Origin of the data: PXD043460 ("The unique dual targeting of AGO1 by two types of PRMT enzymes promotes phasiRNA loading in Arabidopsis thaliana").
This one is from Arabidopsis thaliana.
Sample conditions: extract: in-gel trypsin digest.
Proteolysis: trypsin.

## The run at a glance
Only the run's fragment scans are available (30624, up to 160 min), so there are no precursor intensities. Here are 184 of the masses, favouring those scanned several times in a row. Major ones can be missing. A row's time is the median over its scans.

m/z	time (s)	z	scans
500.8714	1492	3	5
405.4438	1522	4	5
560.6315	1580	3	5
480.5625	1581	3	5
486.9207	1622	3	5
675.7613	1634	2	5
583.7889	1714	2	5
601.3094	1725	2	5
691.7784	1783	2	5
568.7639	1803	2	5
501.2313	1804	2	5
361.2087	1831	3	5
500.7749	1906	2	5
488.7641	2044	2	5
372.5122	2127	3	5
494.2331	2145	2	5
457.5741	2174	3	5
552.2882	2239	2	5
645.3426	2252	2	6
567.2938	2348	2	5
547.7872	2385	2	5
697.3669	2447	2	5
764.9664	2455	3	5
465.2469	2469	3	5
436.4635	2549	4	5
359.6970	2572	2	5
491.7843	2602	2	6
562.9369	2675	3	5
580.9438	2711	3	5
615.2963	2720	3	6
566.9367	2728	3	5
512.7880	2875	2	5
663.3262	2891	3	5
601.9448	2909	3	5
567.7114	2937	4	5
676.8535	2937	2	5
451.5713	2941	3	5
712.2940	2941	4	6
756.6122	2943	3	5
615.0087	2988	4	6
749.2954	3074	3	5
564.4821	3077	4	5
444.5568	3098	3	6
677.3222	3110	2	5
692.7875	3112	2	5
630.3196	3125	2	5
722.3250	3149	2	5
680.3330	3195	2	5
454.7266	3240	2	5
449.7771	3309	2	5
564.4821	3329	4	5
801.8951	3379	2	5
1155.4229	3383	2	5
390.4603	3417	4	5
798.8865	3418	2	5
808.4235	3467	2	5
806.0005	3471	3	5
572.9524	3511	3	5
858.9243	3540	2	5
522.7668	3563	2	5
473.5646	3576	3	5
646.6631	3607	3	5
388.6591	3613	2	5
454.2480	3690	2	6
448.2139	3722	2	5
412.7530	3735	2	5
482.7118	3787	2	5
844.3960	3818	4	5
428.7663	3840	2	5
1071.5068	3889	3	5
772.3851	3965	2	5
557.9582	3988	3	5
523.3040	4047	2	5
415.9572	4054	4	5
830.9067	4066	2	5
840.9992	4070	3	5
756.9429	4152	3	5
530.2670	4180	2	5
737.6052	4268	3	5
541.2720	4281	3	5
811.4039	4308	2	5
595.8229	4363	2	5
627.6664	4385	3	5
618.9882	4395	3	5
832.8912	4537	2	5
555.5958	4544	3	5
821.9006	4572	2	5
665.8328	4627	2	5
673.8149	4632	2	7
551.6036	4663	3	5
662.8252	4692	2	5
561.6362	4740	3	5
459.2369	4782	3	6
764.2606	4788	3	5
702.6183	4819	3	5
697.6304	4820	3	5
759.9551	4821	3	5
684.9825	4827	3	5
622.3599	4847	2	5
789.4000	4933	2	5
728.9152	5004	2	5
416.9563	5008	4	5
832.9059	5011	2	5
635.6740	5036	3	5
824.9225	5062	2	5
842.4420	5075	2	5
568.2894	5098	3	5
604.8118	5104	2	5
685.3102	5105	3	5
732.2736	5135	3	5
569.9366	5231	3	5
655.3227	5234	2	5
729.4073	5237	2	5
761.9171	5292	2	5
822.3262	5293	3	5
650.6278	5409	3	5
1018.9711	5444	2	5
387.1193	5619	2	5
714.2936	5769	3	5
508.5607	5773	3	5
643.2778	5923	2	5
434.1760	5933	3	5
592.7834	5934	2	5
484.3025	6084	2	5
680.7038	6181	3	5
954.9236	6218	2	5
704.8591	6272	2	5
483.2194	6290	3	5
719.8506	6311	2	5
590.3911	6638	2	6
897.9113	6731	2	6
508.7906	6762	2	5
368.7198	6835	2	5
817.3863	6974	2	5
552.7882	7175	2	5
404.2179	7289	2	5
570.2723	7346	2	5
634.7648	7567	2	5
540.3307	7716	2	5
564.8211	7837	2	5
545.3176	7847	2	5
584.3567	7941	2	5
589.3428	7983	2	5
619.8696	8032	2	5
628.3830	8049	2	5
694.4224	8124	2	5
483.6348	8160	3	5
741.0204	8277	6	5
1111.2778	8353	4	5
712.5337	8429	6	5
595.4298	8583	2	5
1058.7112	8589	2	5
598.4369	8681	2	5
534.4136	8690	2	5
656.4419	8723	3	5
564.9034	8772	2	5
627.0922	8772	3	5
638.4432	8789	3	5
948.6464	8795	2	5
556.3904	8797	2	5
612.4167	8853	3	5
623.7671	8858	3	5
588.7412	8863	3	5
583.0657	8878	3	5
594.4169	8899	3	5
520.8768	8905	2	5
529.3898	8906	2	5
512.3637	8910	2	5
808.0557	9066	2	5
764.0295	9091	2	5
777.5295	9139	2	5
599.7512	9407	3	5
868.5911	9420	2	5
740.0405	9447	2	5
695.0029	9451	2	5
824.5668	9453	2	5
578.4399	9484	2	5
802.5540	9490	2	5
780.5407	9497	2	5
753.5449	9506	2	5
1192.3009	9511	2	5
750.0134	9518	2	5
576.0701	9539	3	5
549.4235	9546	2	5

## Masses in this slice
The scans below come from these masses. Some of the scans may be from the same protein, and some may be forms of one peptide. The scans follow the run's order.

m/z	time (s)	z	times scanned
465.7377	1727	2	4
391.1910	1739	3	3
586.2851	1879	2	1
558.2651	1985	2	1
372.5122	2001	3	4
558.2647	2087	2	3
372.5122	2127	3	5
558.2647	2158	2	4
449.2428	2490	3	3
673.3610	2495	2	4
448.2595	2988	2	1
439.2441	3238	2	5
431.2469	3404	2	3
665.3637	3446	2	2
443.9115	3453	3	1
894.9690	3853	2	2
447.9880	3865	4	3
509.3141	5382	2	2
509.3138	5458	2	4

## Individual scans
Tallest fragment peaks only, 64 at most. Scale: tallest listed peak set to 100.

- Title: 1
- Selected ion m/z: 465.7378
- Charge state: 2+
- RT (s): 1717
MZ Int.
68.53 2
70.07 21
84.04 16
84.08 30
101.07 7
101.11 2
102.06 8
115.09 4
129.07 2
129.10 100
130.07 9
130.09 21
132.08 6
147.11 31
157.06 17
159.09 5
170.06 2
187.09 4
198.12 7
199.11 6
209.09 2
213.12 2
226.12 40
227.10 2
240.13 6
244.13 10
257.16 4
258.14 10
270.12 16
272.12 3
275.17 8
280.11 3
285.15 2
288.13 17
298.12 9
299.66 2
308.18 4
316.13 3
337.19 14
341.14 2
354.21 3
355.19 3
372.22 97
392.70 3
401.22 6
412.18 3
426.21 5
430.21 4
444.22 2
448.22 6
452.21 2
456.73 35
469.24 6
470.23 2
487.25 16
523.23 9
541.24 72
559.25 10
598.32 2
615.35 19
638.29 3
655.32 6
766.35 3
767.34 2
Possible peptides:
- EWKDPQK (prob. 0.99)
From: Protein argonaute 1 (AGO1, O04379)
Peak assignments: y1 +K = 147.11; y2 +Q = 275.17; y3 +P = 372.22; y4 +D = 487.25; y4²⁺ = 244.13; y5 +K = 615.35; y5²⁺ = 308.18; y6²⁺ +W = 401.22; b2 +EW = 316.13; b3 +K = 444.22; b4 +D = 559.25; y1-H2O = 129.10; y1-NH3 = 130.09; y2-H2O = 257.16; y2-NH3 = 258.14; y3-H2O = 354.21; y3-NH3 = 355.19; y4-H2O = 469.24; y5-NH3 = 598.32; y5-NH3²⁺ = 299.66; y6-NH3²⁺ = 392.70; b2-H2O = 298.12; b3-H2O = 426.21; b4-H2O = 541.24; b5-H2O = 638.29; b6-H2O = 766.35; b6-NH3 = 767.34; a1 = 102.06; a2 = 288.13; precursor-H2O²⁺ = 456.73; int. PQ-CO = 198.12; int. PQ = 226.12; int. DPQ = 341.14; int. WKD = 430.21; immonium P = 70.07; immonium E-H2O = 84.04; immonium K-NH3 = 84.08; immonium Q = 101.07; immonium K = 101.11; immonium W = 159.09

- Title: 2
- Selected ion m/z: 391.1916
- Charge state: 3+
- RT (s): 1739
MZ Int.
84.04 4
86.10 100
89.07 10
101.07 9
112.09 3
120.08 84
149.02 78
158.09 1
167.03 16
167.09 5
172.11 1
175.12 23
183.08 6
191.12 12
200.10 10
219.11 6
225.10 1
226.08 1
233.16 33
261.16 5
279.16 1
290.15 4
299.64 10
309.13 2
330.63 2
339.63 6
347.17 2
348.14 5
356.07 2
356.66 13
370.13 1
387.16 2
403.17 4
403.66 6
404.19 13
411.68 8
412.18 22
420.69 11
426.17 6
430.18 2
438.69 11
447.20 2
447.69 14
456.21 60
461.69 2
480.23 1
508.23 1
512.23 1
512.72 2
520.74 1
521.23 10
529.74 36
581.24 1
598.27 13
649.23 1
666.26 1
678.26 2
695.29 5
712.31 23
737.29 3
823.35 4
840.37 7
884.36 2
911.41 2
Possible peptides:
- LFAQNH[+57.0215]NDR (prob. 0.75)
From: Protein argonaute 1 (AGO1, O04379), if the peptide is right
Peak assignments: y1 +R = 175.12; y2 +D = 290.15; y3 +N = 404.19; y4 +H[+57.0215] = 598.27; y4²⁺ = 299.64; y5 +N = 712.31; y5²⁺ = 356.66; y6 +Q = 840.37; y6²⁺ = 420.69; y7 +A = 911.41; y7²⁺ = 456.21; y8²⁺ +F = 529.74; b2 +LF = 261.16; y1-NH3 = 158.09; y3-NH3 = 387.16; y4-NH3 = 581.24; y5-NH3 = 695.29; y5-NH3²⁺ = 348.14; y6-NH3 = 823.35; y6-H2O²⁺ = 411.68; y6-NH3²⁺ = 412.18; y7-H2O²⁺ = 447.20; y7-NH3²⁺ = 447.69; y8-H2O²⁺ = 520.74; y8-NH3²⁺ = 521.23; a2 = 233.16; int. AQ-CO = 172.11; int. FA-CO = 191.12; int. AQ = 200.10; int. FA = 219.11; int. NH[+57.0215] = 309.13; int. FAQ = 347.17; int. AQNH[+57.0215] = 508.23; immonium Q-NH3 = 84.04; immonium L/I = 86.10; immonium Q = 101.07; immonium R-NH3 = 112.09; immonium F = 120.08

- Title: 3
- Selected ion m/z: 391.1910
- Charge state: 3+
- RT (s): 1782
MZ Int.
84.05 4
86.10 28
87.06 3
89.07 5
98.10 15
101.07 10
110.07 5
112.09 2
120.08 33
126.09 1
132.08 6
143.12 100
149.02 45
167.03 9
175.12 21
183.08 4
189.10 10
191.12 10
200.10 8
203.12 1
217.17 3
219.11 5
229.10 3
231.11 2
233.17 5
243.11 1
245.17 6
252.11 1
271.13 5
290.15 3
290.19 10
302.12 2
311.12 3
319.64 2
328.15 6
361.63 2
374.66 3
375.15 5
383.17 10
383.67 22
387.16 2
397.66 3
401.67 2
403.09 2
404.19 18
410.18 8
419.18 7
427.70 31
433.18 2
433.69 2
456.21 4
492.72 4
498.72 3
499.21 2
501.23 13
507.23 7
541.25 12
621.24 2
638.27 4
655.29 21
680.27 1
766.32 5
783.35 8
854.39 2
Possible peptides: unknown

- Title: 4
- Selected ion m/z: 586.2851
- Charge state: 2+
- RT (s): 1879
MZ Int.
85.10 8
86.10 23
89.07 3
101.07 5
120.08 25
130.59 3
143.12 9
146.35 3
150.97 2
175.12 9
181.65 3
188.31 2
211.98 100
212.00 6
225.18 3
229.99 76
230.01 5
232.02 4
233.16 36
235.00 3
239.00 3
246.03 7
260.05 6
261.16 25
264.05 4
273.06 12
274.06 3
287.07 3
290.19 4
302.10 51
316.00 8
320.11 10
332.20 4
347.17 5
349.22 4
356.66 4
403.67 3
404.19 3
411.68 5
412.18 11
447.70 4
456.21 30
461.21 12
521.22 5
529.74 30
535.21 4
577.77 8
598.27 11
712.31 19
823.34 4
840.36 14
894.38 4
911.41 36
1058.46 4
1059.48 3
Possible peptides:
- LFAQNHND[+57.0215]R (prob. 0.75)
From: Protein argonaute 1 (AGO1, O04379), if the peptide is right
Peak assignments: y1 +R = 175.12; y2 +D[+57.0215] = 347.17; y3 +N = 461.21; y4 +H = 598.27; y5 +N = 712.31; y5²⁺ = 356.66; y6 +Q = 840.36; y7 +A = 911.41; y7²⁺ = 456.21; y8²⁺ +F = 529.74; b2 +LF = 261.16; b3 +A = 332.20; y6-NH3 = 823.34; y6-H2O²⁺ = 411.68; y6-NH3²⁺ = 412.18; y7-NH3 = 894.38; y7-NH3²⁺ = 447.70; y8-NH3²⁺ = 521.22; a2 = 233.16; precursor-NH3²⁺ = 577.77; immonium L/I = 86.10; immonium Q = 101.07; immonium F = 120.08

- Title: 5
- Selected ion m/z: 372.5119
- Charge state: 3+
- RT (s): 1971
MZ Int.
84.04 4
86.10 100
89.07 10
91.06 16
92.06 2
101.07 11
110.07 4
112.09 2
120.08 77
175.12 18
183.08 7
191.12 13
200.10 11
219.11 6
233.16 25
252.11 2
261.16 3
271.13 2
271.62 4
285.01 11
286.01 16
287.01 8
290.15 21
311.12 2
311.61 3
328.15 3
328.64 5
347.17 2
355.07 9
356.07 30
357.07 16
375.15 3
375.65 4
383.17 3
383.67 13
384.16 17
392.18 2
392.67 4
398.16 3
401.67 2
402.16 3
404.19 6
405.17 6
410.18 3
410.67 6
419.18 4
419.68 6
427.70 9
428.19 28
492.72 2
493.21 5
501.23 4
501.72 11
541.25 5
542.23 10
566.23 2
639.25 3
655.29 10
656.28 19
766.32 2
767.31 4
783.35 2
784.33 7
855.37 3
Possible peptides:
- LFAQNHN[+0.9840]DR (prob. 0.75)
- LFAQN[+0.9840]HNDR (prob. 0.20)
From: Protein argonaute 1 (AGO1, O04379)
Peak assignments (top candidate): y1 +R = 175.12; y2 +D = 290.15; y3 +N[+0.9840] = 405.17; y4 +H = 542.23; y4²⁺ = 271.62; y5 +N = 656.28; y5²⁺ = 328.64; y6 +Q = 784.33; y6²⁺ = 392.67; y7 +A = 855.37; y7²⁺ = 428.19; y8²⁺ +F = 501.72; b2 +LF = 261.16; y5-NH3 = 639.25; y6-H2O = 766.32; y6-NH3 = 767.31; y6-H2O²⁺ = 383.67; y6-NH3²⁺ = 384.16; y7-H2O²⁺ = 419.18; y7-NH3²⁺ = 419.68; y8-H2O²⁺ = 492.72; y8-NH3²⁺ = 493.21; a2 = 233.16; int. FA-CO = 191.12; int. AQ = 200.10; int. FA = 219.11; int. NH = 252.11; int. FAQ = 347.17; immonium Q-NH3 = 84.04; immonium L/I = 86.10; immonium Q = 101.07; immonium H = 110.07; immonium R-NH3 = 112.09; immonium F = 120.08

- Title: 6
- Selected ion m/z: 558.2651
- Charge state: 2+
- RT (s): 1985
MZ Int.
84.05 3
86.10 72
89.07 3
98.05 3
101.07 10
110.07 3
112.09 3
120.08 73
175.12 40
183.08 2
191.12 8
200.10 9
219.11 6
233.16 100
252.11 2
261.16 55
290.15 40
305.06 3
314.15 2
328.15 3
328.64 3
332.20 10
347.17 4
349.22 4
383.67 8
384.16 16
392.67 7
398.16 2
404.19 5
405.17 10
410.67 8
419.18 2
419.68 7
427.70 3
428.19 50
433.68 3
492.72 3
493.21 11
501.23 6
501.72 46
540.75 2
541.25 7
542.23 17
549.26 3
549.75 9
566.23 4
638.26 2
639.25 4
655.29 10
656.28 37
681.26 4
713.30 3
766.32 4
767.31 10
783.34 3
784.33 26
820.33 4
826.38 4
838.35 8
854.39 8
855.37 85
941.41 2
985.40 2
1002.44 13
Possible peptides:
- LFAQNHN[+0.9840]DR (prob. 0.98)
From: Protein argonaute 1 (AGO1, O04379)
Peak assignments: y1 +R = 175.12; y2 +D = 290.15; y3 +N[+0.9840] = 405.17; y4 +H = 542.23; y5 +N = 656.28; y5²⁺ = 328.64; y6 +Q = 784.33; y6²⁺ = 392.67; y7 +A = 855.37; y7²⁺ = 428.19; y8 +F = 1002.44; y8²⁺ = 501.72; b2 +LF = 261.16; b3 +A = 332.20; b7 = 826.38; b8 +D = 941.41; y5-H2O = 638.26; y5-NH3 = 639.25; y6-H2O = 766.32; y6-NH3 = 767.31; y6-H2O²⁺ = 383.67; y6-NH3²⁺ = 384.16; y7-NH3 = 838.35; y7-H2O²⁺ = 419.18; y7-NH3²⁺ = 419.68; y8-H2O²⁺ = 492.72; y8-NH3²⁺ = 493.21; a2 = 233.16; precursor-H2O²⁺ = 549.26; precursor-NH3²⁺ = 549.75; int. FA-CO = 191.12; int. AQ = 200.10; int. FA = 219.11; int. NH = 252.11; int. AQN = 314.15; int. FAQ = 347.17; immonium Q-NH3 = 84.05; immonium L/I = 86.10; immonium Q = 101.07; immonium H = 110.07; immonium R-NH3 = 112.09; immonium F = 120.08

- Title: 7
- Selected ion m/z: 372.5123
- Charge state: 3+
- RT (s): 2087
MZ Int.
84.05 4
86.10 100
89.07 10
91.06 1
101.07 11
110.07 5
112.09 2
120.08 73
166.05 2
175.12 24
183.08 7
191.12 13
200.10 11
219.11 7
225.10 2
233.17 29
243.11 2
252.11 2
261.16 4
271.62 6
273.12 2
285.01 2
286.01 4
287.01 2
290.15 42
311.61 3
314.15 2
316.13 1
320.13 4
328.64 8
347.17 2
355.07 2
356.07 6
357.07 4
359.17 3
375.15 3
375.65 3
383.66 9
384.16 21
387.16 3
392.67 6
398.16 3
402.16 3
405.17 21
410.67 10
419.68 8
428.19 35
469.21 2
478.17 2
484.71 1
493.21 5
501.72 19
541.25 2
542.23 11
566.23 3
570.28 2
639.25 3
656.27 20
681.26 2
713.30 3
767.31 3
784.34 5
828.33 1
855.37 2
The same neutral mass as scan 6, in a different charge state, but 2 min later. Recurring here: scan 6's y4, y5, y5²⁺, y6, y6²⁺, y7, y7²⁺ and y8²⁺.
Possible peptides:
- LFAQNHN[+0.9840]DR (prob. 0.99)
From: Protein argonaute 1 (AGO1, O04379)
Peak assignments: y1 +R = 175.12; y2 +D = 290.15; y3 +N[+0.9840] = 405.17; y4 +H = 542.23; y4²⁺ = 271.62; y5 +N = 656.27; y5²⁺ = 328.64; y6 +Q = 784.34; y6²⁺ = 392.67; y7 +A = 855.37; y7²⁺ = 428.19; y8²⁺ +F = 501.72; b2 +LF = 261.16; y2-NH3 = 273.12; y3-H2O = 387.16; y5-NH3 = 639.25; y5-NH3²⁺ = 320.13; y6-NH3 = 767.31; y6-H2O²⁺ = 383.66; y6-NH3²⁺ = 384.16; y7-NH3²⁺ = 419.68; y8-NH3²⁺ = 493.21; b6-H2O²⁺ = 347.17; a2 = 233.17; int. FA-CO = 191.12; int. AQ = 200.10; int. FA = 219.11; int. QN = 243.11; int. NH = 252.11; int. AQN = 314.15; immonium Q-NH3 = 84.05; immonium L/I = 86.10; immonium Q = 101.07; immonium H = 110.07; immonium R-NH3 = 112.09; immonium F = 120.08

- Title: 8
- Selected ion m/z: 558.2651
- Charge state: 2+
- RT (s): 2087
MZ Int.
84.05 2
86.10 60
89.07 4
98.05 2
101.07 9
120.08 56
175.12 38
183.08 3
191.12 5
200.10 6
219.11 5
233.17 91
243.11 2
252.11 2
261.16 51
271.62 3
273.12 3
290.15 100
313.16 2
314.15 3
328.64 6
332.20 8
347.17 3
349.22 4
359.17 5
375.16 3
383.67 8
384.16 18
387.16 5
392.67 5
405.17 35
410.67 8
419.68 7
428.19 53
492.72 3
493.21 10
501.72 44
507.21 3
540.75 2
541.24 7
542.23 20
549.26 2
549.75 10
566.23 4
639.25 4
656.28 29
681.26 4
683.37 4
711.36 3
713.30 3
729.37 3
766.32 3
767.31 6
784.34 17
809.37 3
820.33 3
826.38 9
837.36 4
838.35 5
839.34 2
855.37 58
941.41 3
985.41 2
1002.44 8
Same precursor as scan 6, but 2 min later. Recurring here: scan 6's y5, y5²⁺, y6, y6²⁺, y7, y7²⁺, y8 and y8²⁺.
Possible peptides:
- LFAQNHN[+0.9840]DR (prob. 0.99)
From: Protein argonaute 1 (AGO1, O04379)
Peak assignments: y1 +R = 175.12; y2 +D = 290.15; y3 +N[+0.9840] = 405.17; y4 +H = 542.23; y4²⁺ = 271.62; y5 +N = 656.28; y5²⁺ = 328.64; y6 +Q = 784.34; y6²⁺ = 392.67; y7 +A = 855.37; y7²⁺ = 428.19; y8 +F = 1002.44; y8²⁺ = 501.72; b2 +LF = 261.16; b3 +A = 332.20; b6 +QNH = 711.36; b7 +N[+0.9840] = 826.38; b8 +D = 941.41; y2-NH3 = 273.12; y3-H2O = 387.16; y5-NH3 = 639.25; y6-H2O = 766.32; y6-NH3 = 767.31; y6-H2O²⁺ = 383.67; y6-NH3²⁺ = 384.16; y7-H2O = 837.36; y7-NH3 = 838.35; y7-NH3²⁺ = 419.68; y8-NH3 = 985.41; y8-H2O²⁺ = 492.72; y8-NH3²⁺ = 493.21; b7-NH3 = 809.37; a2 = 233.17; a6 = 683.37; precursor-H2O²⁺ = 549.26; precursor-NH3²⁺ = 549.75; int. FA-CO = 191.12; int. AQ = 200.10; int. FA = 219.11; int. QN = 243.11; int. NH = 252.11; int. AQN = 314.15; int. FAQ = 347.17; immonium Q-NH3 = 84.05; immonium L/I = 86.10; immonium Q = 101.07; immonium F = 120.08

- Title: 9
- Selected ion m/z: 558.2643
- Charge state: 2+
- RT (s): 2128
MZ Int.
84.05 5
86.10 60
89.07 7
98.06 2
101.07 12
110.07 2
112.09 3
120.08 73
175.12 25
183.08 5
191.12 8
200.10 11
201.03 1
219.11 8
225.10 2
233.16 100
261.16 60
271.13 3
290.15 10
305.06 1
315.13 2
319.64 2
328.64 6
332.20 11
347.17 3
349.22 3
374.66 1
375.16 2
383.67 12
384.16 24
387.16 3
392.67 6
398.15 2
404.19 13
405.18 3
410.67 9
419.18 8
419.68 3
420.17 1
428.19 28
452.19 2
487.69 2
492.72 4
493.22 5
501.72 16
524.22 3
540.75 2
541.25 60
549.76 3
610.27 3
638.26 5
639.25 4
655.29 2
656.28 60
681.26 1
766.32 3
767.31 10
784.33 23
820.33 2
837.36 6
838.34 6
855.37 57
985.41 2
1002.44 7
The same neutral mass as scan 7, at another charge. A modification may sit on another residue here, which would move the fragments between the two sites. The peaks in common include scan 7's y2, y5, y5²⁺, y6, y6²⁺, y7, y7²⁺ and y8²⁺.
Possible peptides:
- LFAQN[+0.9840]HNDR (prob. 0.99)
From: Protein argonaute 1 (AGO1, O04379)
Peak assignments: y1 +R = 175.12; y2 +D = 290.15; y3 +N = 404.19; y4 +H = 541.25; y4²⁺ = 271.13; y5 +N[+0.9840] = 656.28; y5²⁺ = 328.64; y6 +Q = 784.33; y6²⁺ = 392.67; y7 +A = 855.37; y7²⁺ = 428.19; y8 +F = 1002.44; y8²⁺ = 501.72; b2 +LF = 261.16; b3 +A = 332.20; y3-NH3 = 387.16; y4-NH3 = 524.22; y5-H2O = 638.26; y5-NH3 = 639.25; y5-H2O²⁺ = 319.64; y6-H2O = 766.32; y6-NH3 = 767.31; y6-H2O²⁺ = 383.67; y6-NH3²⁺ = 384.16; y7-H2O = 837.36; y7-NH3 = 838.34; y7-H2O²⁺ = 419.18; y7-NH3²⁺ = 419.68; y8-NH3 = 985.41; y8-H2O²⁺ = 492.72; a2 = 233.16; int. FA-CO = 191.12; int. AQ = 200.10; int. FA = 219.11; int. AQN[+0.9840] = 315.13; int. FAQ = 347.17; int. AQN[+0.9840]H = 452.19; immonium Q-NH3 = 84.05; immonium L/I = 86.10; immonium Q = 101.07; immonium H = 110.07; immonium R-NH3 = 112.09; immonium F = 120.08

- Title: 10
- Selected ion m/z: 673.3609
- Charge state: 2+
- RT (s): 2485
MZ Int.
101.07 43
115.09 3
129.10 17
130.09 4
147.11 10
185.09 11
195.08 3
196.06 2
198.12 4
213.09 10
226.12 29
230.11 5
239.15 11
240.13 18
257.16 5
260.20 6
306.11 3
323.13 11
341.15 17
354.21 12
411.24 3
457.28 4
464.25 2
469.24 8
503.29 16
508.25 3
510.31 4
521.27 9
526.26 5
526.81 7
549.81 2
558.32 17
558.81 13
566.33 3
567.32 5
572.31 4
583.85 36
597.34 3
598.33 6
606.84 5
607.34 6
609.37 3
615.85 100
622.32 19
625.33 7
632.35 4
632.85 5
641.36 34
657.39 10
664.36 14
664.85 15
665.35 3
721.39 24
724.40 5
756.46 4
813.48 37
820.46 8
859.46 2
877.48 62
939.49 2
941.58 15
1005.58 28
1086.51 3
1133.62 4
Possible peptides:
- DPQKGVVTGGM[+15.9949]IK (prob. 0.99)
From: Protein argonaute 1 (AGO1, O04379)
Peak assignments: y1 +K = 147.11; y2 +I = 260.20; y4 +GM[+15.9949] = 464.25; y5 +G = 521.27; y6 +T = 622.32; y7 +V = 721.39; y8 +V = 820.46; y9 +G = 877.48; y10 +K = 1005.58; y10²⁺ = 503.29; y11²⁺ +Q = 567.32; y12²⁺ +P = 615.85; b2 +DP = 213.09; b3 +Q = 341.15; b4 +K = 469.24; b5 +G = 526.26; b6 +V = 625.33; b7 +V = 724.40; b10 +TGG = 939.49; b11 +M[+15.9949] = 1086.51; y1-H2O = 129.10; y1-NH3 = 130.09; y5-CH4SO = 457.28; y7-CH4SO = 657.39; y8-CH4SO = 756.46; y9-CH4SO = 813.48; y9-H2O = 859.46; y10-CH4SO = 941.58; y11-H2O²⁺ = 558.32; y11-NH3²⁺ = 558.81; y12-CH4SO²⁺ = 583.85; y12-H2O²⁺ = 606.84; y12-NH3²⁺ = 607.34; b2-H2O = 195.08; b3-H2O = 323.13; b5-H2O = 508.25; a2 = 185.09; a6 = 597.34; precursor-CH4SO²⁺ = 641.36; precursor-H2O²⁺ = 664.36; precursor-NH3²⁺ = 664.85; int. PQ-CO = 198.12; int. PQ = 226.12; int. QK = 257.16; int. PQK = 354.21; int. PQKG = 411.24; int. PQKGV = 510.31; int. PQKGVV = 609.37; immonium Q = 101.07

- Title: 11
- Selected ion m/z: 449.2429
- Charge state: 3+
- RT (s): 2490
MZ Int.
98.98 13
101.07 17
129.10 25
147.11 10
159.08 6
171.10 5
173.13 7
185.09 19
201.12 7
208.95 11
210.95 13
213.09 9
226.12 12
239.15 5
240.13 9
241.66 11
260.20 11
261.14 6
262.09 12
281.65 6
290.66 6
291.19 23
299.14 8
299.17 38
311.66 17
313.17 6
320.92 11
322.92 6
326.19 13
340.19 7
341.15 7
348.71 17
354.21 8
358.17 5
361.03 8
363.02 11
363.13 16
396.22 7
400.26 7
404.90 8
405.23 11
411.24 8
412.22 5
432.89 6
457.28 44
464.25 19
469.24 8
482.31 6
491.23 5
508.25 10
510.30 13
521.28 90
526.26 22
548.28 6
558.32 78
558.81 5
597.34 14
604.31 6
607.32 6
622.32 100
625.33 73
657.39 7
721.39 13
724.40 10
Same neutral mass as scan 10, at another charge and at about the same time. Shared peaks include that scan's b6, b7, y1, y2, y4, y5, y6 and y7.
Possible peptides:
- DPQKGVVTGGM[+15.9949]IK (prob. 0.99)
From: Protein argonaute 1 (AGO1, O04379)
Peak assignments: y1 +K = 147.11; y2 +I = 260.20; y4 +GM[+15.9949] = 464.25; y5 +G = 521.28; y5²⁺ = 261.14; y6 +T = 622.32; y6²⁺ = 311.66; y7 +V = 721.39; b2 +DP = 213.09; b3 +Q = 341.15; b4 +K = 469.24; b5 +G = 526.26; b6 +V = 625.33; b6²⁺ = 313.17; b7 +V = 724.40; y1-H2O = 129.10; y5-CH4SO = 457.28; y6-CH4SO = 558.32; y6-H2O = 604.31; y7-CH4SO = 657.39; y11-NH3²⁺ = 558.81; b4-H2O²⁺ = 226.12; b5-H2O = 508.25; b6-H2O = 607.32; a2 = 185.09; a6 = 597.34; int. TG = 159.08; int. VT-CO = 173.13; int. VT = 201.12; int. GGM[+15.9949] = 262.09; int. PQK = 354.21; int. TGGM[+15.9949] = 363.13; int. PQKG = 411.24; int. PQKGV = 510.30; immonium Q = 101.07

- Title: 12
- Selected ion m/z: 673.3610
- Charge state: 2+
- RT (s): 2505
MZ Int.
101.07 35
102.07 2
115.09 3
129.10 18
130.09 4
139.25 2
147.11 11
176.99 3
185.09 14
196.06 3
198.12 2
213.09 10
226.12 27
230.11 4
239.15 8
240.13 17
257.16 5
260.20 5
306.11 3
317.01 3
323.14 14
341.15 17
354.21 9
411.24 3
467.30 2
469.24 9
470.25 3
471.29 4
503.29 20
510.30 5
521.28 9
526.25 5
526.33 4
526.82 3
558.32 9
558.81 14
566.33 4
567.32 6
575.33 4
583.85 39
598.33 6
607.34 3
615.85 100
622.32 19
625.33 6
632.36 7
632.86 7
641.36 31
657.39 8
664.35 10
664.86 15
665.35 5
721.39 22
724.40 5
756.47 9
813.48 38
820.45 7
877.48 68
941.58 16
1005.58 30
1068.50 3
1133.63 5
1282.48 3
The same precursor as scan 10 and at about the same time. The peaks in common include that scan's y6, y7, y8, y9, y10, y10²⁺, y11²⁺ and y12²⁺.
Possible peptides:
- DPQKGVVTGGM[+15.9949]IK (prob. 0.99)
From: Protein argonaute 1 (AGO1, O04379)
Peak assignments: y1 +K = 147.11; y2 +I = 260.20; y5 +GGM[+15.9949] = 521.28; y6 +T = 622.32; y7 +V = 721.39; y8 +V = 820.45; y9 +G = 877.48; y10 +K = 1005.58; y10²⁺ = 503.29; y11 +Q = 1133.63; y11²⁺ = 567.32; y12²⁺ +P = 615.85; b2 +DP = 213.09; b3 +Q = 341.15; b4 +K = 469.24; b6 +GV = 625.33; b7 +V = 724.40; b10²⁺ +TGG = 470.25; y1-H2O = 129.10; y1-NH3 = 130.09; y7-CH4SO = 657.39; y8-CH4SO = 756.47; y9-CH4SO = 813.48; y10-CH4SO = 941.58; y10-CH4SO²⁺ = 471.29; y11-H2O²⁺ = 558.32; y11-NH3²⁺ = 558.81; y12-CH4SO²⁺ = 583.85; b3-H2O = 323.14; a2 = 185.09; precursor-CH4SO²⁺ = 641.36; precursor-H2O²⁺ = 664.35; int. PQ-CO = 198.12; int. PQ = 226.12; int. QK = 257.16; int. PQK = 354.21; int. PQKG = 411.24; int. PQKGV = 510.30; immonium Q = 101.07; precursor-H2O²⁺ 13C = 664.86

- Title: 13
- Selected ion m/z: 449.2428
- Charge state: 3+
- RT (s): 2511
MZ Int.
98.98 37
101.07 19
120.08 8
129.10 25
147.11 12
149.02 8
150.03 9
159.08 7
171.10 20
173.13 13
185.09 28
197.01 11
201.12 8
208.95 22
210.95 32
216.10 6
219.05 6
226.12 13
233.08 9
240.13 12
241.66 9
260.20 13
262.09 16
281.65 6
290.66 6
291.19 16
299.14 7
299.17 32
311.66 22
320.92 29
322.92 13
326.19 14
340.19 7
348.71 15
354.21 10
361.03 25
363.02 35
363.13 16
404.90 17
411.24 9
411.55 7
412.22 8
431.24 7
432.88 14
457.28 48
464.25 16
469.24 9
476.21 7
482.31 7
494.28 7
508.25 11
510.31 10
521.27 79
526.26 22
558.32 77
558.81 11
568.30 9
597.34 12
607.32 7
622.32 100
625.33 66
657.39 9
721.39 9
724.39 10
Same precursor as scan 11 and at about the same time. Shared peaks include that scan's b7, y1, y2, y4, y5, y6, y6²⁺ and y7.
Possible peptides:
- DPQKGVVTGGM[+15.9949]IK (prob. 0.99)
From: Protein argonaute 1 (AGO1, O04379)
Peak assignments: y1 +K = 147.11; y2 +I = 260.20; y4 +GM[+15.9949] = 464.25; y5 +G = 521.27; y6 +T = 622.32; y6²⁺ = 311.66; y7 +V = 721.39; b4 = 469.24; b5 +G = 526.26; b6 +V = 625.33; b7 +V = 724.39; y1-H2O = 129.10; y5-CH4SO = 457.28; y6-CH4SO = 558.32; y7-CH4SO = 657.39; y10-H2O²⁺ = 494.28; y11-NH3²⁺ = 558.81; b4-H2O²⁺ = 226.12; b5-H2O = 508.25; b6-H2O = 607.32; a2 = 185.09; a6 = 597.34; int. TG = 159.08; int. VT-CO = 173.13; int. VT = 201.12; int. TGG = 216.10; int. GGM[+15.9949] = 262.09; int. PQK = 354.21; int. TGGM[+15.9949] = 363.13; int. PQKG = 411.24; immonium Q = 101.07

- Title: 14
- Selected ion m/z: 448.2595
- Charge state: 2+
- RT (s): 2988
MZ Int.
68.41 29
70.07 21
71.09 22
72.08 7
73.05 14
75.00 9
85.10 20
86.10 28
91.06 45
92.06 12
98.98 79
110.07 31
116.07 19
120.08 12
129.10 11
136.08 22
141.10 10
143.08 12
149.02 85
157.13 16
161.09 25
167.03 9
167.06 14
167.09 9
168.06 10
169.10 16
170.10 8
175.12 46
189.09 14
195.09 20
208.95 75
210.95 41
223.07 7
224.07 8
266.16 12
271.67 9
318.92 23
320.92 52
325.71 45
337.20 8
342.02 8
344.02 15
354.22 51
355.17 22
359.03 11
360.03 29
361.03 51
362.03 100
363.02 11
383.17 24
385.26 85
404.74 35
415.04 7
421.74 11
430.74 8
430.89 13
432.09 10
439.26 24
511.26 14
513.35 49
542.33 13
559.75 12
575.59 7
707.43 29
Possible peptides:
- STGHKPLR (prob. 0.98)
From: Protein argonaute 1 (AGO1, O04379)
Peak assignments: y1 +R = 175.12; y3 +PL = 385.26; y4 +K = 513.35; y5²⁺ +H = 325.71; y6 +G = 707.43; y6²⁺ = 354.22; y7²⁺ +T = 404.74; b2 +ST = 189.09; b4 +GH = 383.17; b5 +K = 511.26; a2 = 161.09; a4 = 355.17; precursor-H2O²⁺ = 439.26; immonium P = 70.07; immonium L/I = 86.10; immonium H = 110.07

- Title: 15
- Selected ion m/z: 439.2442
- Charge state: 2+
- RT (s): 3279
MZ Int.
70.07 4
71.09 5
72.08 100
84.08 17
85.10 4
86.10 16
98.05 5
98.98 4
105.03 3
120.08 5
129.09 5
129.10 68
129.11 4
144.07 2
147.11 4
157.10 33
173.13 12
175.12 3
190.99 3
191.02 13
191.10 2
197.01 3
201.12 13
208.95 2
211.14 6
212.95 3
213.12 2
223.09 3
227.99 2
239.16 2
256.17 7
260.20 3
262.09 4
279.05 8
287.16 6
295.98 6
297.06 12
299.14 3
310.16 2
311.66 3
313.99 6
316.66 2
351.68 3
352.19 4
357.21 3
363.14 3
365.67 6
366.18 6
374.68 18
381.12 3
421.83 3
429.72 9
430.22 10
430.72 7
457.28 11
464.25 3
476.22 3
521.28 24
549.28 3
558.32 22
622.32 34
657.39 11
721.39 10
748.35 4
Compared with scan 13, this peptide measures about 468.23 Da lighter. Recurring here: scan 13's y1, y2, y4, y5, y6, y6²⁺ and y7. Moved by the same mass: that scan's b6 to 157.10 (b2 here).
Possible peptides:
- GVVTGGM[+15.9949]IK (prob. 0.99)
From: Protein argonaute 1 (AGO1, O04379)
Peak assignments: y1 +K = 147.11; y2 +I = 260.20; y4 +GM[+15.9949] = 464.25; y5 +G = 521.28; y6 +T = 622.32; y6²⁺ = 311.66; y7 +V = 721.39; b2 +GV = 157.10; b3 +V = 256.17; b4 +T = 357.21; y5-CH4SO = 457.28; y6-CH4SO = 558.32; y7-H2O²⁺ = 352.19; a2 = 129.10; int. VT-CO = 173.13; int. VT = 201.12; int. GGM[+15.9949] = 262.09; int. TGGM[+15.9949] = 363.14; immonium V = 72.08; immonium K-NH3 = 84.08; immonium L/I = 86.10

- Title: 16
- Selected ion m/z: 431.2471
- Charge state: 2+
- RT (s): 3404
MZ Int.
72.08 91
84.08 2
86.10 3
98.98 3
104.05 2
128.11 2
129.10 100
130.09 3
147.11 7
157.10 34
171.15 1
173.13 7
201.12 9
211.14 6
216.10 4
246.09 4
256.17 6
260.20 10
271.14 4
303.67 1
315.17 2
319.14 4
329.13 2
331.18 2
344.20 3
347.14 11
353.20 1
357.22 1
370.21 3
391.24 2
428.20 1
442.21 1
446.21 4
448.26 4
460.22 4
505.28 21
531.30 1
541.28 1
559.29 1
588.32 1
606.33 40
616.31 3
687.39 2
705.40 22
Against scan 15, this peptide measures about 15.99 Da lighter. The peaks in common include scan 15's b2, b3, b4, y1 and y2. Shifted by that mass, divided by the ion's charge: scan 15's y4 to 448.26, y5 to 505.28, y6 to 606.33, y6²⁺ to 303.67, y7 to 705.40.
Possible peptides:
- GVVTGGMIK (prob. 0.99)
From: Protein argonaute 1 (AGO1, O04379)
Peak assignments: y1 +K = 147.11; y2 +I = 260.20; y3 +M = 391.24; y4 +G = 448.26; y5 +G = 505.28; y6 +T = 606.33; y6²⁺ = 303.67; y7 +V = 705.40; y7²⁺ = 353.20; b2 +GV = 157.10; b3 +V = 256.17; b4 +T = 357.22; y1-NH3 = 130.09; y6-H2O = 588.32; y7-H2O = 687.39; y7-H2O²⁺ = 344.20; a2 = 129.10; int. VT-CO = 173.13; int. VT = 201.12; int. TGG = 216.10; int. GGM = 246.09; int. VTGG = 315.17; int. TGGM = 347.14; immonium V = 72.08; immonium K-NH3 = 84.08; immonium L/I = 86.10; immonium M = 104.05

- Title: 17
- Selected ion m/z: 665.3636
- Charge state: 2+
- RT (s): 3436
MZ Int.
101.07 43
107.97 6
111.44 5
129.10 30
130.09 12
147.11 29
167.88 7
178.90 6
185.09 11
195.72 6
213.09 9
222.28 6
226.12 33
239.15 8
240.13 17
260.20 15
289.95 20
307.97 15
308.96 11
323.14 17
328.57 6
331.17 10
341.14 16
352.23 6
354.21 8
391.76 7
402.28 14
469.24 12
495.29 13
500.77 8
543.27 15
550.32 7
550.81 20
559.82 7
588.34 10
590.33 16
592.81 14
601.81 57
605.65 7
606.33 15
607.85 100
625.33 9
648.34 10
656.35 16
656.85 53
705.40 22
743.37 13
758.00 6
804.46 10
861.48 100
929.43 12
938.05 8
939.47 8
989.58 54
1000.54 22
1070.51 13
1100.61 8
Relative to scan 13, the neutral mass is about 15.99 Da lighter. The peaks in common include that scan's b4, b6, y1 and y2. Shifted by that mass: that scan's y6 to 606.33, y7 to 705.40.
Possible peptides:
- DPQKGVVTGGMIK (prob. 0.99)
From: Protein argonaute 1 (AGO1, O04379)
Peak assignments: y1 +K = 147.11; y2 +I = 260.20; y6 = 606.33; y7 +V = 705.40; y8 +V = 804.46; y9 +G = 861.48; y10 +K = 989.58; y10²⁺ = 495.29; y12²⁺ +PQ = 607.85; b2 +DP = 213.09; b3 +Q = 341.14; b4 +K = 469.24; b6 +GV = 625.33; b11 = 1070.51; y1-H2O = 129.10; y1-NH3 = 130.09; y11-NH3 = 1100.61; y11-H2O²⁺ = 550.32; y11-NH3²⁺ = 550.81; b3-H2O = 323.14; a2 = 185.09; precursor-H2O²⁺ = 656.35; precursor-NH3²⁺ = 656.85; int. PQ = 226.12; int. PQK = 354.21; immonium Q = 101.07

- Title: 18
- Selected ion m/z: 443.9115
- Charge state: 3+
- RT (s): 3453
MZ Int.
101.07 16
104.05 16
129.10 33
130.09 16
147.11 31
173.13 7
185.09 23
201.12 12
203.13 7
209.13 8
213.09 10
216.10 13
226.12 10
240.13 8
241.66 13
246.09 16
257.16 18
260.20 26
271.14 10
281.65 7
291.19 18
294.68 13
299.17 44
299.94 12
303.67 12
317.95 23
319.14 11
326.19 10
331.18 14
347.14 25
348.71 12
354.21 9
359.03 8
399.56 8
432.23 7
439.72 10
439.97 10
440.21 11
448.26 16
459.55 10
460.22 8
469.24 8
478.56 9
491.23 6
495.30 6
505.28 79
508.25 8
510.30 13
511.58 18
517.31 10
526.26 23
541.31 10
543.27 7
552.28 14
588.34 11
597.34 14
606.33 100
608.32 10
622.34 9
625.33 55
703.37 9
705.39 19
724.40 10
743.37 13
Same neutral mass as scan 17, in a different charge state and at about the same time. Shared peaks include that scan's b2, b4, b6, y1, y2, y6, y7 and y10²⁺.
Possible peptides:
- DPQKGVVTGGMIK (prob. 0.99)
From: Protein argonaute 1 (AGO1, O04379)
Peak assignments: y1 +K = 147.11; y2 +I = 260.20; y4 +GM = 448.26; y5 +G = 505.28; y6 +T = 606.33; y6²⁺ = 303.67; y7 +V = 705.39; y10²⁺ +KGV = 495.30; b2 +DP = 213.09; b4 +QK = 469.24; b5 +G = 526.26; b6 +V = 625.33; b7 +V = 724.40; y1-H2O = 129.10; y1-NH3 = 130.09; b4-H2O²⁺ = 226.12; b5-H2O = 508.25; a2 = 185.09; a6 = 597.34; int. VT-CO = 173.13; int. VT = 201.12; int. TGG = 216.10; int. GGM = 246.09; int. QK = 257.16; int. TGGM = 347.14; int. PQK = 354.21; int. PQKGV = 510.30; immonium Q = 101.07; immonium M = 104.05

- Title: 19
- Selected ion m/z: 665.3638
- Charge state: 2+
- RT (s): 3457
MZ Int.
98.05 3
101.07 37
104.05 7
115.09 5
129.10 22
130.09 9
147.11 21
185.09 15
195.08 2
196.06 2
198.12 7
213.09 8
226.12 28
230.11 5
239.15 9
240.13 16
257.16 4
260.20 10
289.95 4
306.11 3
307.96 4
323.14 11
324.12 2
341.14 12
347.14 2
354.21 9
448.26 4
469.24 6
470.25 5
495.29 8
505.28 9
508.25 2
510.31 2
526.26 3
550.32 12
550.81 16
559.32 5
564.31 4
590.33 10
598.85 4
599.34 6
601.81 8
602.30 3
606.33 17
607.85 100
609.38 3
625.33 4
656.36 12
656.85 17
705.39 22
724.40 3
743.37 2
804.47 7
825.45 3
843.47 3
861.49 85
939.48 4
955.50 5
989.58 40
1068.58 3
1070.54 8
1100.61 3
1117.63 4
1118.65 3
Same neutral mass as scan 18, in a different charge state and at about the same time. Recurring here: scan 18's b7, y1, y2, y4, y5, y6, y7 and y10²⁺.
Possible peptides:
- DPQKGVVTGGMIK (prob. 0.99)
From: Protein argonaute 1 (AGO1, O04379)
Peak assignments: y1 +K = 147.11; y2 +I = 260.20; y4 +GM = 448.26; y5 +G = 505.28; y6 +T = 606.33; y7 +V = 705.39; y8 +V = 804.47; y9 +G = 861.49; y10 +K = 989.58; y10²⁺ = 495.29; y11 +Q = 1117.63; y11²⁺ = 559.32; y12²⁺ +P = 607.85; b2 +DP = 213.09; b3 +Q = 341.14; b4 +K = 469.24; b5 +G = 526.26; b6 +V = 625.33; b7 +V = 724.40; b8 +T = 825.45; b10 +GG = 939.48; b10²⁺ = 470.25; b11 +M = 1070.54; y1-H2O = 129.10; y1-NH3 = 130.09; y9-H2O = 843.47; y11-NH3 = 1100.61; y11-H2O²⁺ = 550.32; y11-NH3²⁺ = 550.81; y12-H2O²⁺ = 598.85; y12-NH3²⁺ = 599.34; b2-H2O = 195.08; b3-H2O = 323.14; b3-NH3 = 324.12; b5-H2O = 508.25; a2 = 185.09; precursor-H2O²⁺ = 656.36; precursor-NH3²⁺ = 656.85; int. PQ-CO = 198.12; int. PQ = 226.12; int. QK = 257.16; int. TGGM = 347.14; int. PQK = 354.21; immonium Q = 101.07; immonium M = 104.05

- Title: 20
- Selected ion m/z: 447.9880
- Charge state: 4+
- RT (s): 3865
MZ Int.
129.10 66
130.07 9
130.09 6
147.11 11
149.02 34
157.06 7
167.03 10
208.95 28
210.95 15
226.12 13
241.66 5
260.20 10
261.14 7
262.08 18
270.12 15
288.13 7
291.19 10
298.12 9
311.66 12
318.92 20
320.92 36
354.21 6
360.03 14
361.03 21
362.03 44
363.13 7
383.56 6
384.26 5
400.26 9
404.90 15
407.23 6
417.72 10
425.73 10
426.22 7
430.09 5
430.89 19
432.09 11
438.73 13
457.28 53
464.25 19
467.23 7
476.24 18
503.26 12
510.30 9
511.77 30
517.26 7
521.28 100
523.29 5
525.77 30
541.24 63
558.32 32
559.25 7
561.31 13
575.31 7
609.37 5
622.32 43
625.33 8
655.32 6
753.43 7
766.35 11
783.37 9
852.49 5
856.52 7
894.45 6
Against scan 12, the neutral mass is about 443.22 Da heavier. Recurring here: scan 12's y1, y2, y5 and y6.
Possible peptides:
- EWKDPQKGVVTGGM[+15.9949]IK (prob. 0.90)
From: Protein argonaute 1 (AGO1, O04379)
Peak assignments: y1 +K = 147.11; y2 +I = 260.20; y3 +M[+15.9949] = 407.23; y4 +G = 464.25; y5 +G = 521.28; y5²⁺ = 261.14; y6 +T = 622.32; y6²⁺ = 311.66; b4 = 559.25; y1-H2O = 129.10; y1-NH3 = 130.09; y4-CH4SO = 400.26; y5-CH4SO = 457.28; y6-CH4SO = 558.32; b2-H2O = 298.12; b4-H2O = 541.24; b6-H2O = 766.35; b7-H2O = 894.45; b8-H2O²⁺ = 476.24; b9-H2O²⁺ = 525.77; b10-H2O²⁺ = 575.31; a2 = 288.13; int. GGM[+15.9949] = 262.08; int. PQK = 354.21; int. TGGM[+15.9949] = 363.13; int. KGVV = 384.26; int. PQKGV = 510.30; int. PQKGVV = 609.37

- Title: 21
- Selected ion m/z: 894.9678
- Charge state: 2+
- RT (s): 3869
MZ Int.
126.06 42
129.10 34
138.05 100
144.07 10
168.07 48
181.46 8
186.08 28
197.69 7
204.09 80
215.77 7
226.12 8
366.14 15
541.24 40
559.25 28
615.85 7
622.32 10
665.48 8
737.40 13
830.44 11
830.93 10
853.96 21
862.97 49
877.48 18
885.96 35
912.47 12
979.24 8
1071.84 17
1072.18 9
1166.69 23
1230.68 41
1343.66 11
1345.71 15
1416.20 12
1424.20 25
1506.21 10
Relative to scan 12, this peptide measures about 443.21 Da heavier. The peaks in common include that scan's y6, y9 and y12²⁺. Shifted by that mass: that scan's b4 to 912.47 (b7 here).
Possible peptides:
- EWKDPQKGVVTGGM[+15.9949]IK (prob. 0.90)
From: Protein argonaute 1 (AGO1, O04379)
Peak assignments: y6 = 622.32; y9 +GVV = 877.48; y12 +PQK = 1230.68; y12²⁺ = 615.85; y13 +D = 1345.71; y14²⁺ +K = 737.40; y15²⁺ +W = 830.44; b4 = 559.25; b7 +PQK = 912.47; y1-H2O = 129.10; y12-CH4SO = 1166.69; b4-H2O = 541.24; precursor-CH4SO²⁺ = 862.97; precursor-H2O²⁺ = 885.96

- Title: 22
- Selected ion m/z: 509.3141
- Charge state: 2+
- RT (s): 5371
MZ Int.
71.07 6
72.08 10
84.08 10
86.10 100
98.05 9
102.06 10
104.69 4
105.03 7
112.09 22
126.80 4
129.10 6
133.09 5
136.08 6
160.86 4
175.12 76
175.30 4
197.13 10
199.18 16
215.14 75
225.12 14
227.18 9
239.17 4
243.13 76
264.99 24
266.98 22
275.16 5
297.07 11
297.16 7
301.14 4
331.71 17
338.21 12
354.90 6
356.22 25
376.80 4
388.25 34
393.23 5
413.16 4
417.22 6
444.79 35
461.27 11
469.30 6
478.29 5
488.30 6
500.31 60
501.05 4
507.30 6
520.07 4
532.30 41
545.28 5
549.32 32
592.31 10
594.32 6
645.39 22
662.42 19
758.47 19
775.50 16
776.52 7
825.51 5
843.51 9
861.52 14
Possible peptides:
- ELLIAFRR (prob. 0.99)
From: Protein argonaute 1 (AGO1, O04379)
Peak assignments: y1 +R = 175.12; y3 +FR = 478.29; y4 +A = 549.32; y4²⁺ = 275.16; y5 +I = 662.42; y5²⁺ = 331.71; y6 +L = 775.50; y6²⁺ = 388.25; y7²⁺ +L = 444.79; b2 +EL = 243.13; b3 +L = 356.22; b4 +I = 469.30; b7 +AFR = 843.51; y3-NH3 = 461.27; y4-NH3 = 532.30; y5-NH3 = 645.39; y6-NH3 = 758.47; b2-H2O = 225.12; b3-H2O = 338.21; b7-H2O = 825.51; a1 = 102.06; a2 = 215.14; precursor-H2O²⁺ = 500.31; int. LL-CO = 199.18; int. LL = 227.18; immonium L/I = 86.10; immonium R-NH3 = 112.09

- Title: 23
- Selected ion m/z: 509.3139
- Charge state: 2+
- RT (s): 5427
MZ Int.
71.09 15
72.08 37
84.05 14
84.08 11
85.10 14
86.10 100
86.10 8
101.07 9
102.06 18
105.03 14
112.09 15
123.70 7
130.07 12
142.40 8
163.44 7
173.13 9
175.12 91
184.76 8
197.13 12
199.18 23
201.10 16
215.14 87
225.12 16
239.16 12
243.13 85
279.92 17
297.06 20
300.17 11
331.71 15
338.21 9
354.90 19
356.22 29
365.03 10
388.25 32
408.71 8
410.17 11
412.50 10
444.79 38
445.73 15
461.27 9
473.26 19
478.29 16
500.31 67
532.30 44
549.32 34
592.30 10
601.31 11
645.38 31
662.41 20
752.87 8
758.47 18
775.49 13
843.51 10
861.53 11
The same precursor as scan 22. Shared peaks include that scan's y1, y3, y4, y5, y5²⁺, y6, y6²⁺ and y7²⁺.
Possible peptides:
- ELLIAFRR (prob. 0.99)
From: Protein argonaute 1 (AGO1, O04379)
Peak assignments: y1 +R = 175.12; y3 +FR = 478.29; y4 +A = 549.32; y5 +I = 662.41; y5²⁺ = 331.71; y6 +L = 775.49; y6²⁺ = 388.25; y7²⁺ +L = 444.79; b2 +EL = 243.13; b3 +L = 356.22; b7 = 843.51; y3-NH3 = 461.27; y4-NH3 = 532.30; y5-NH3 = 645.38; y6-NH3 = 758.47; b2-H2O = 225.12; b3-H2O = 338.21; a1 = 102.06; a2 = 215.14; precursor-H2O²⁺ = 500.31; immonium E-H2O = 84.05; immonium L/I = 86.10; immonium R-NH3 = 112.09

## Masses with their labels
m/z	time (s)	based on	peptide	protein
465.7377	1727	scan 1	EWKDPQK	AGO1
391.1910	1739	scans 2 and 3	LFAQNH[+57.0215]NDR (uncertain)	AGO1, if the peptide is right
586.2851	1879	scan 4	LFAQNHND[+57.0215]R (uncertain)	AGO1, if the peptide is right
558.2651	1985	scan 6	LFAQNHN[+0.9840]DR	AGO1
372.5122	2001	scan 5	LFAQNHN[+0.9840]DR (site uncertain)	AGO1
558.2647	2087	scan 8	LFAQNHN[+0.9840]DR	AGO1
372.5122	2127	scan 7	LFAQNHN[+0.9840]DR	AGO1
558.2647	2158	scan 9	LFAQN[+0.9840]HNDR	AGO1
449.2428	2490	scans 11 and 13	DPQKGVVTGGM[+15.9949]IK	AGO1
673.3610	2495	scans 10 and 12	DPQKGVVTGGM[+15.9949]IK	AGO1
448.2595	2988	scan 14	STGHKPLR	AGO1
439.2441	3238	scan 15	GVVTGGM[+15.9949]IK	AGO1
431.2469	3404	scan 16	GVVTGGMIK	AGO1
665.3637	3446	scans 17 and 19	DPQKGVVTGGMIK	AGO1
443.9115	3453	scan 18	DPQKGVVTGGMIK	AGO1
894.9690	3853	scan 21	EWKDPQKGVVTGGM[+15.9949]IK	AGO1
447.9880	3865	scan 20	EWKDPQKGVVTGGM[+15.9949]IK	AGO1
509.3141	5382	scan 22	ELLIAFRR	AGO1
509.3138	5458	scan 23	ELLIAFRR	AGO1

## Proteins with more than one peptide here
- Scans 1, 5, 6, 7, 8, 9, 10, 11, 12, 13, 14, 15, 16, 17, 18, 19, 20, 21, 22 and 23: 7 peptides of Protein argonaute 1 (AGO1, O04379). These scans cover residues 809-840 and 892-900 of its 1048 residues. Scans 2 and 4 may belong here too.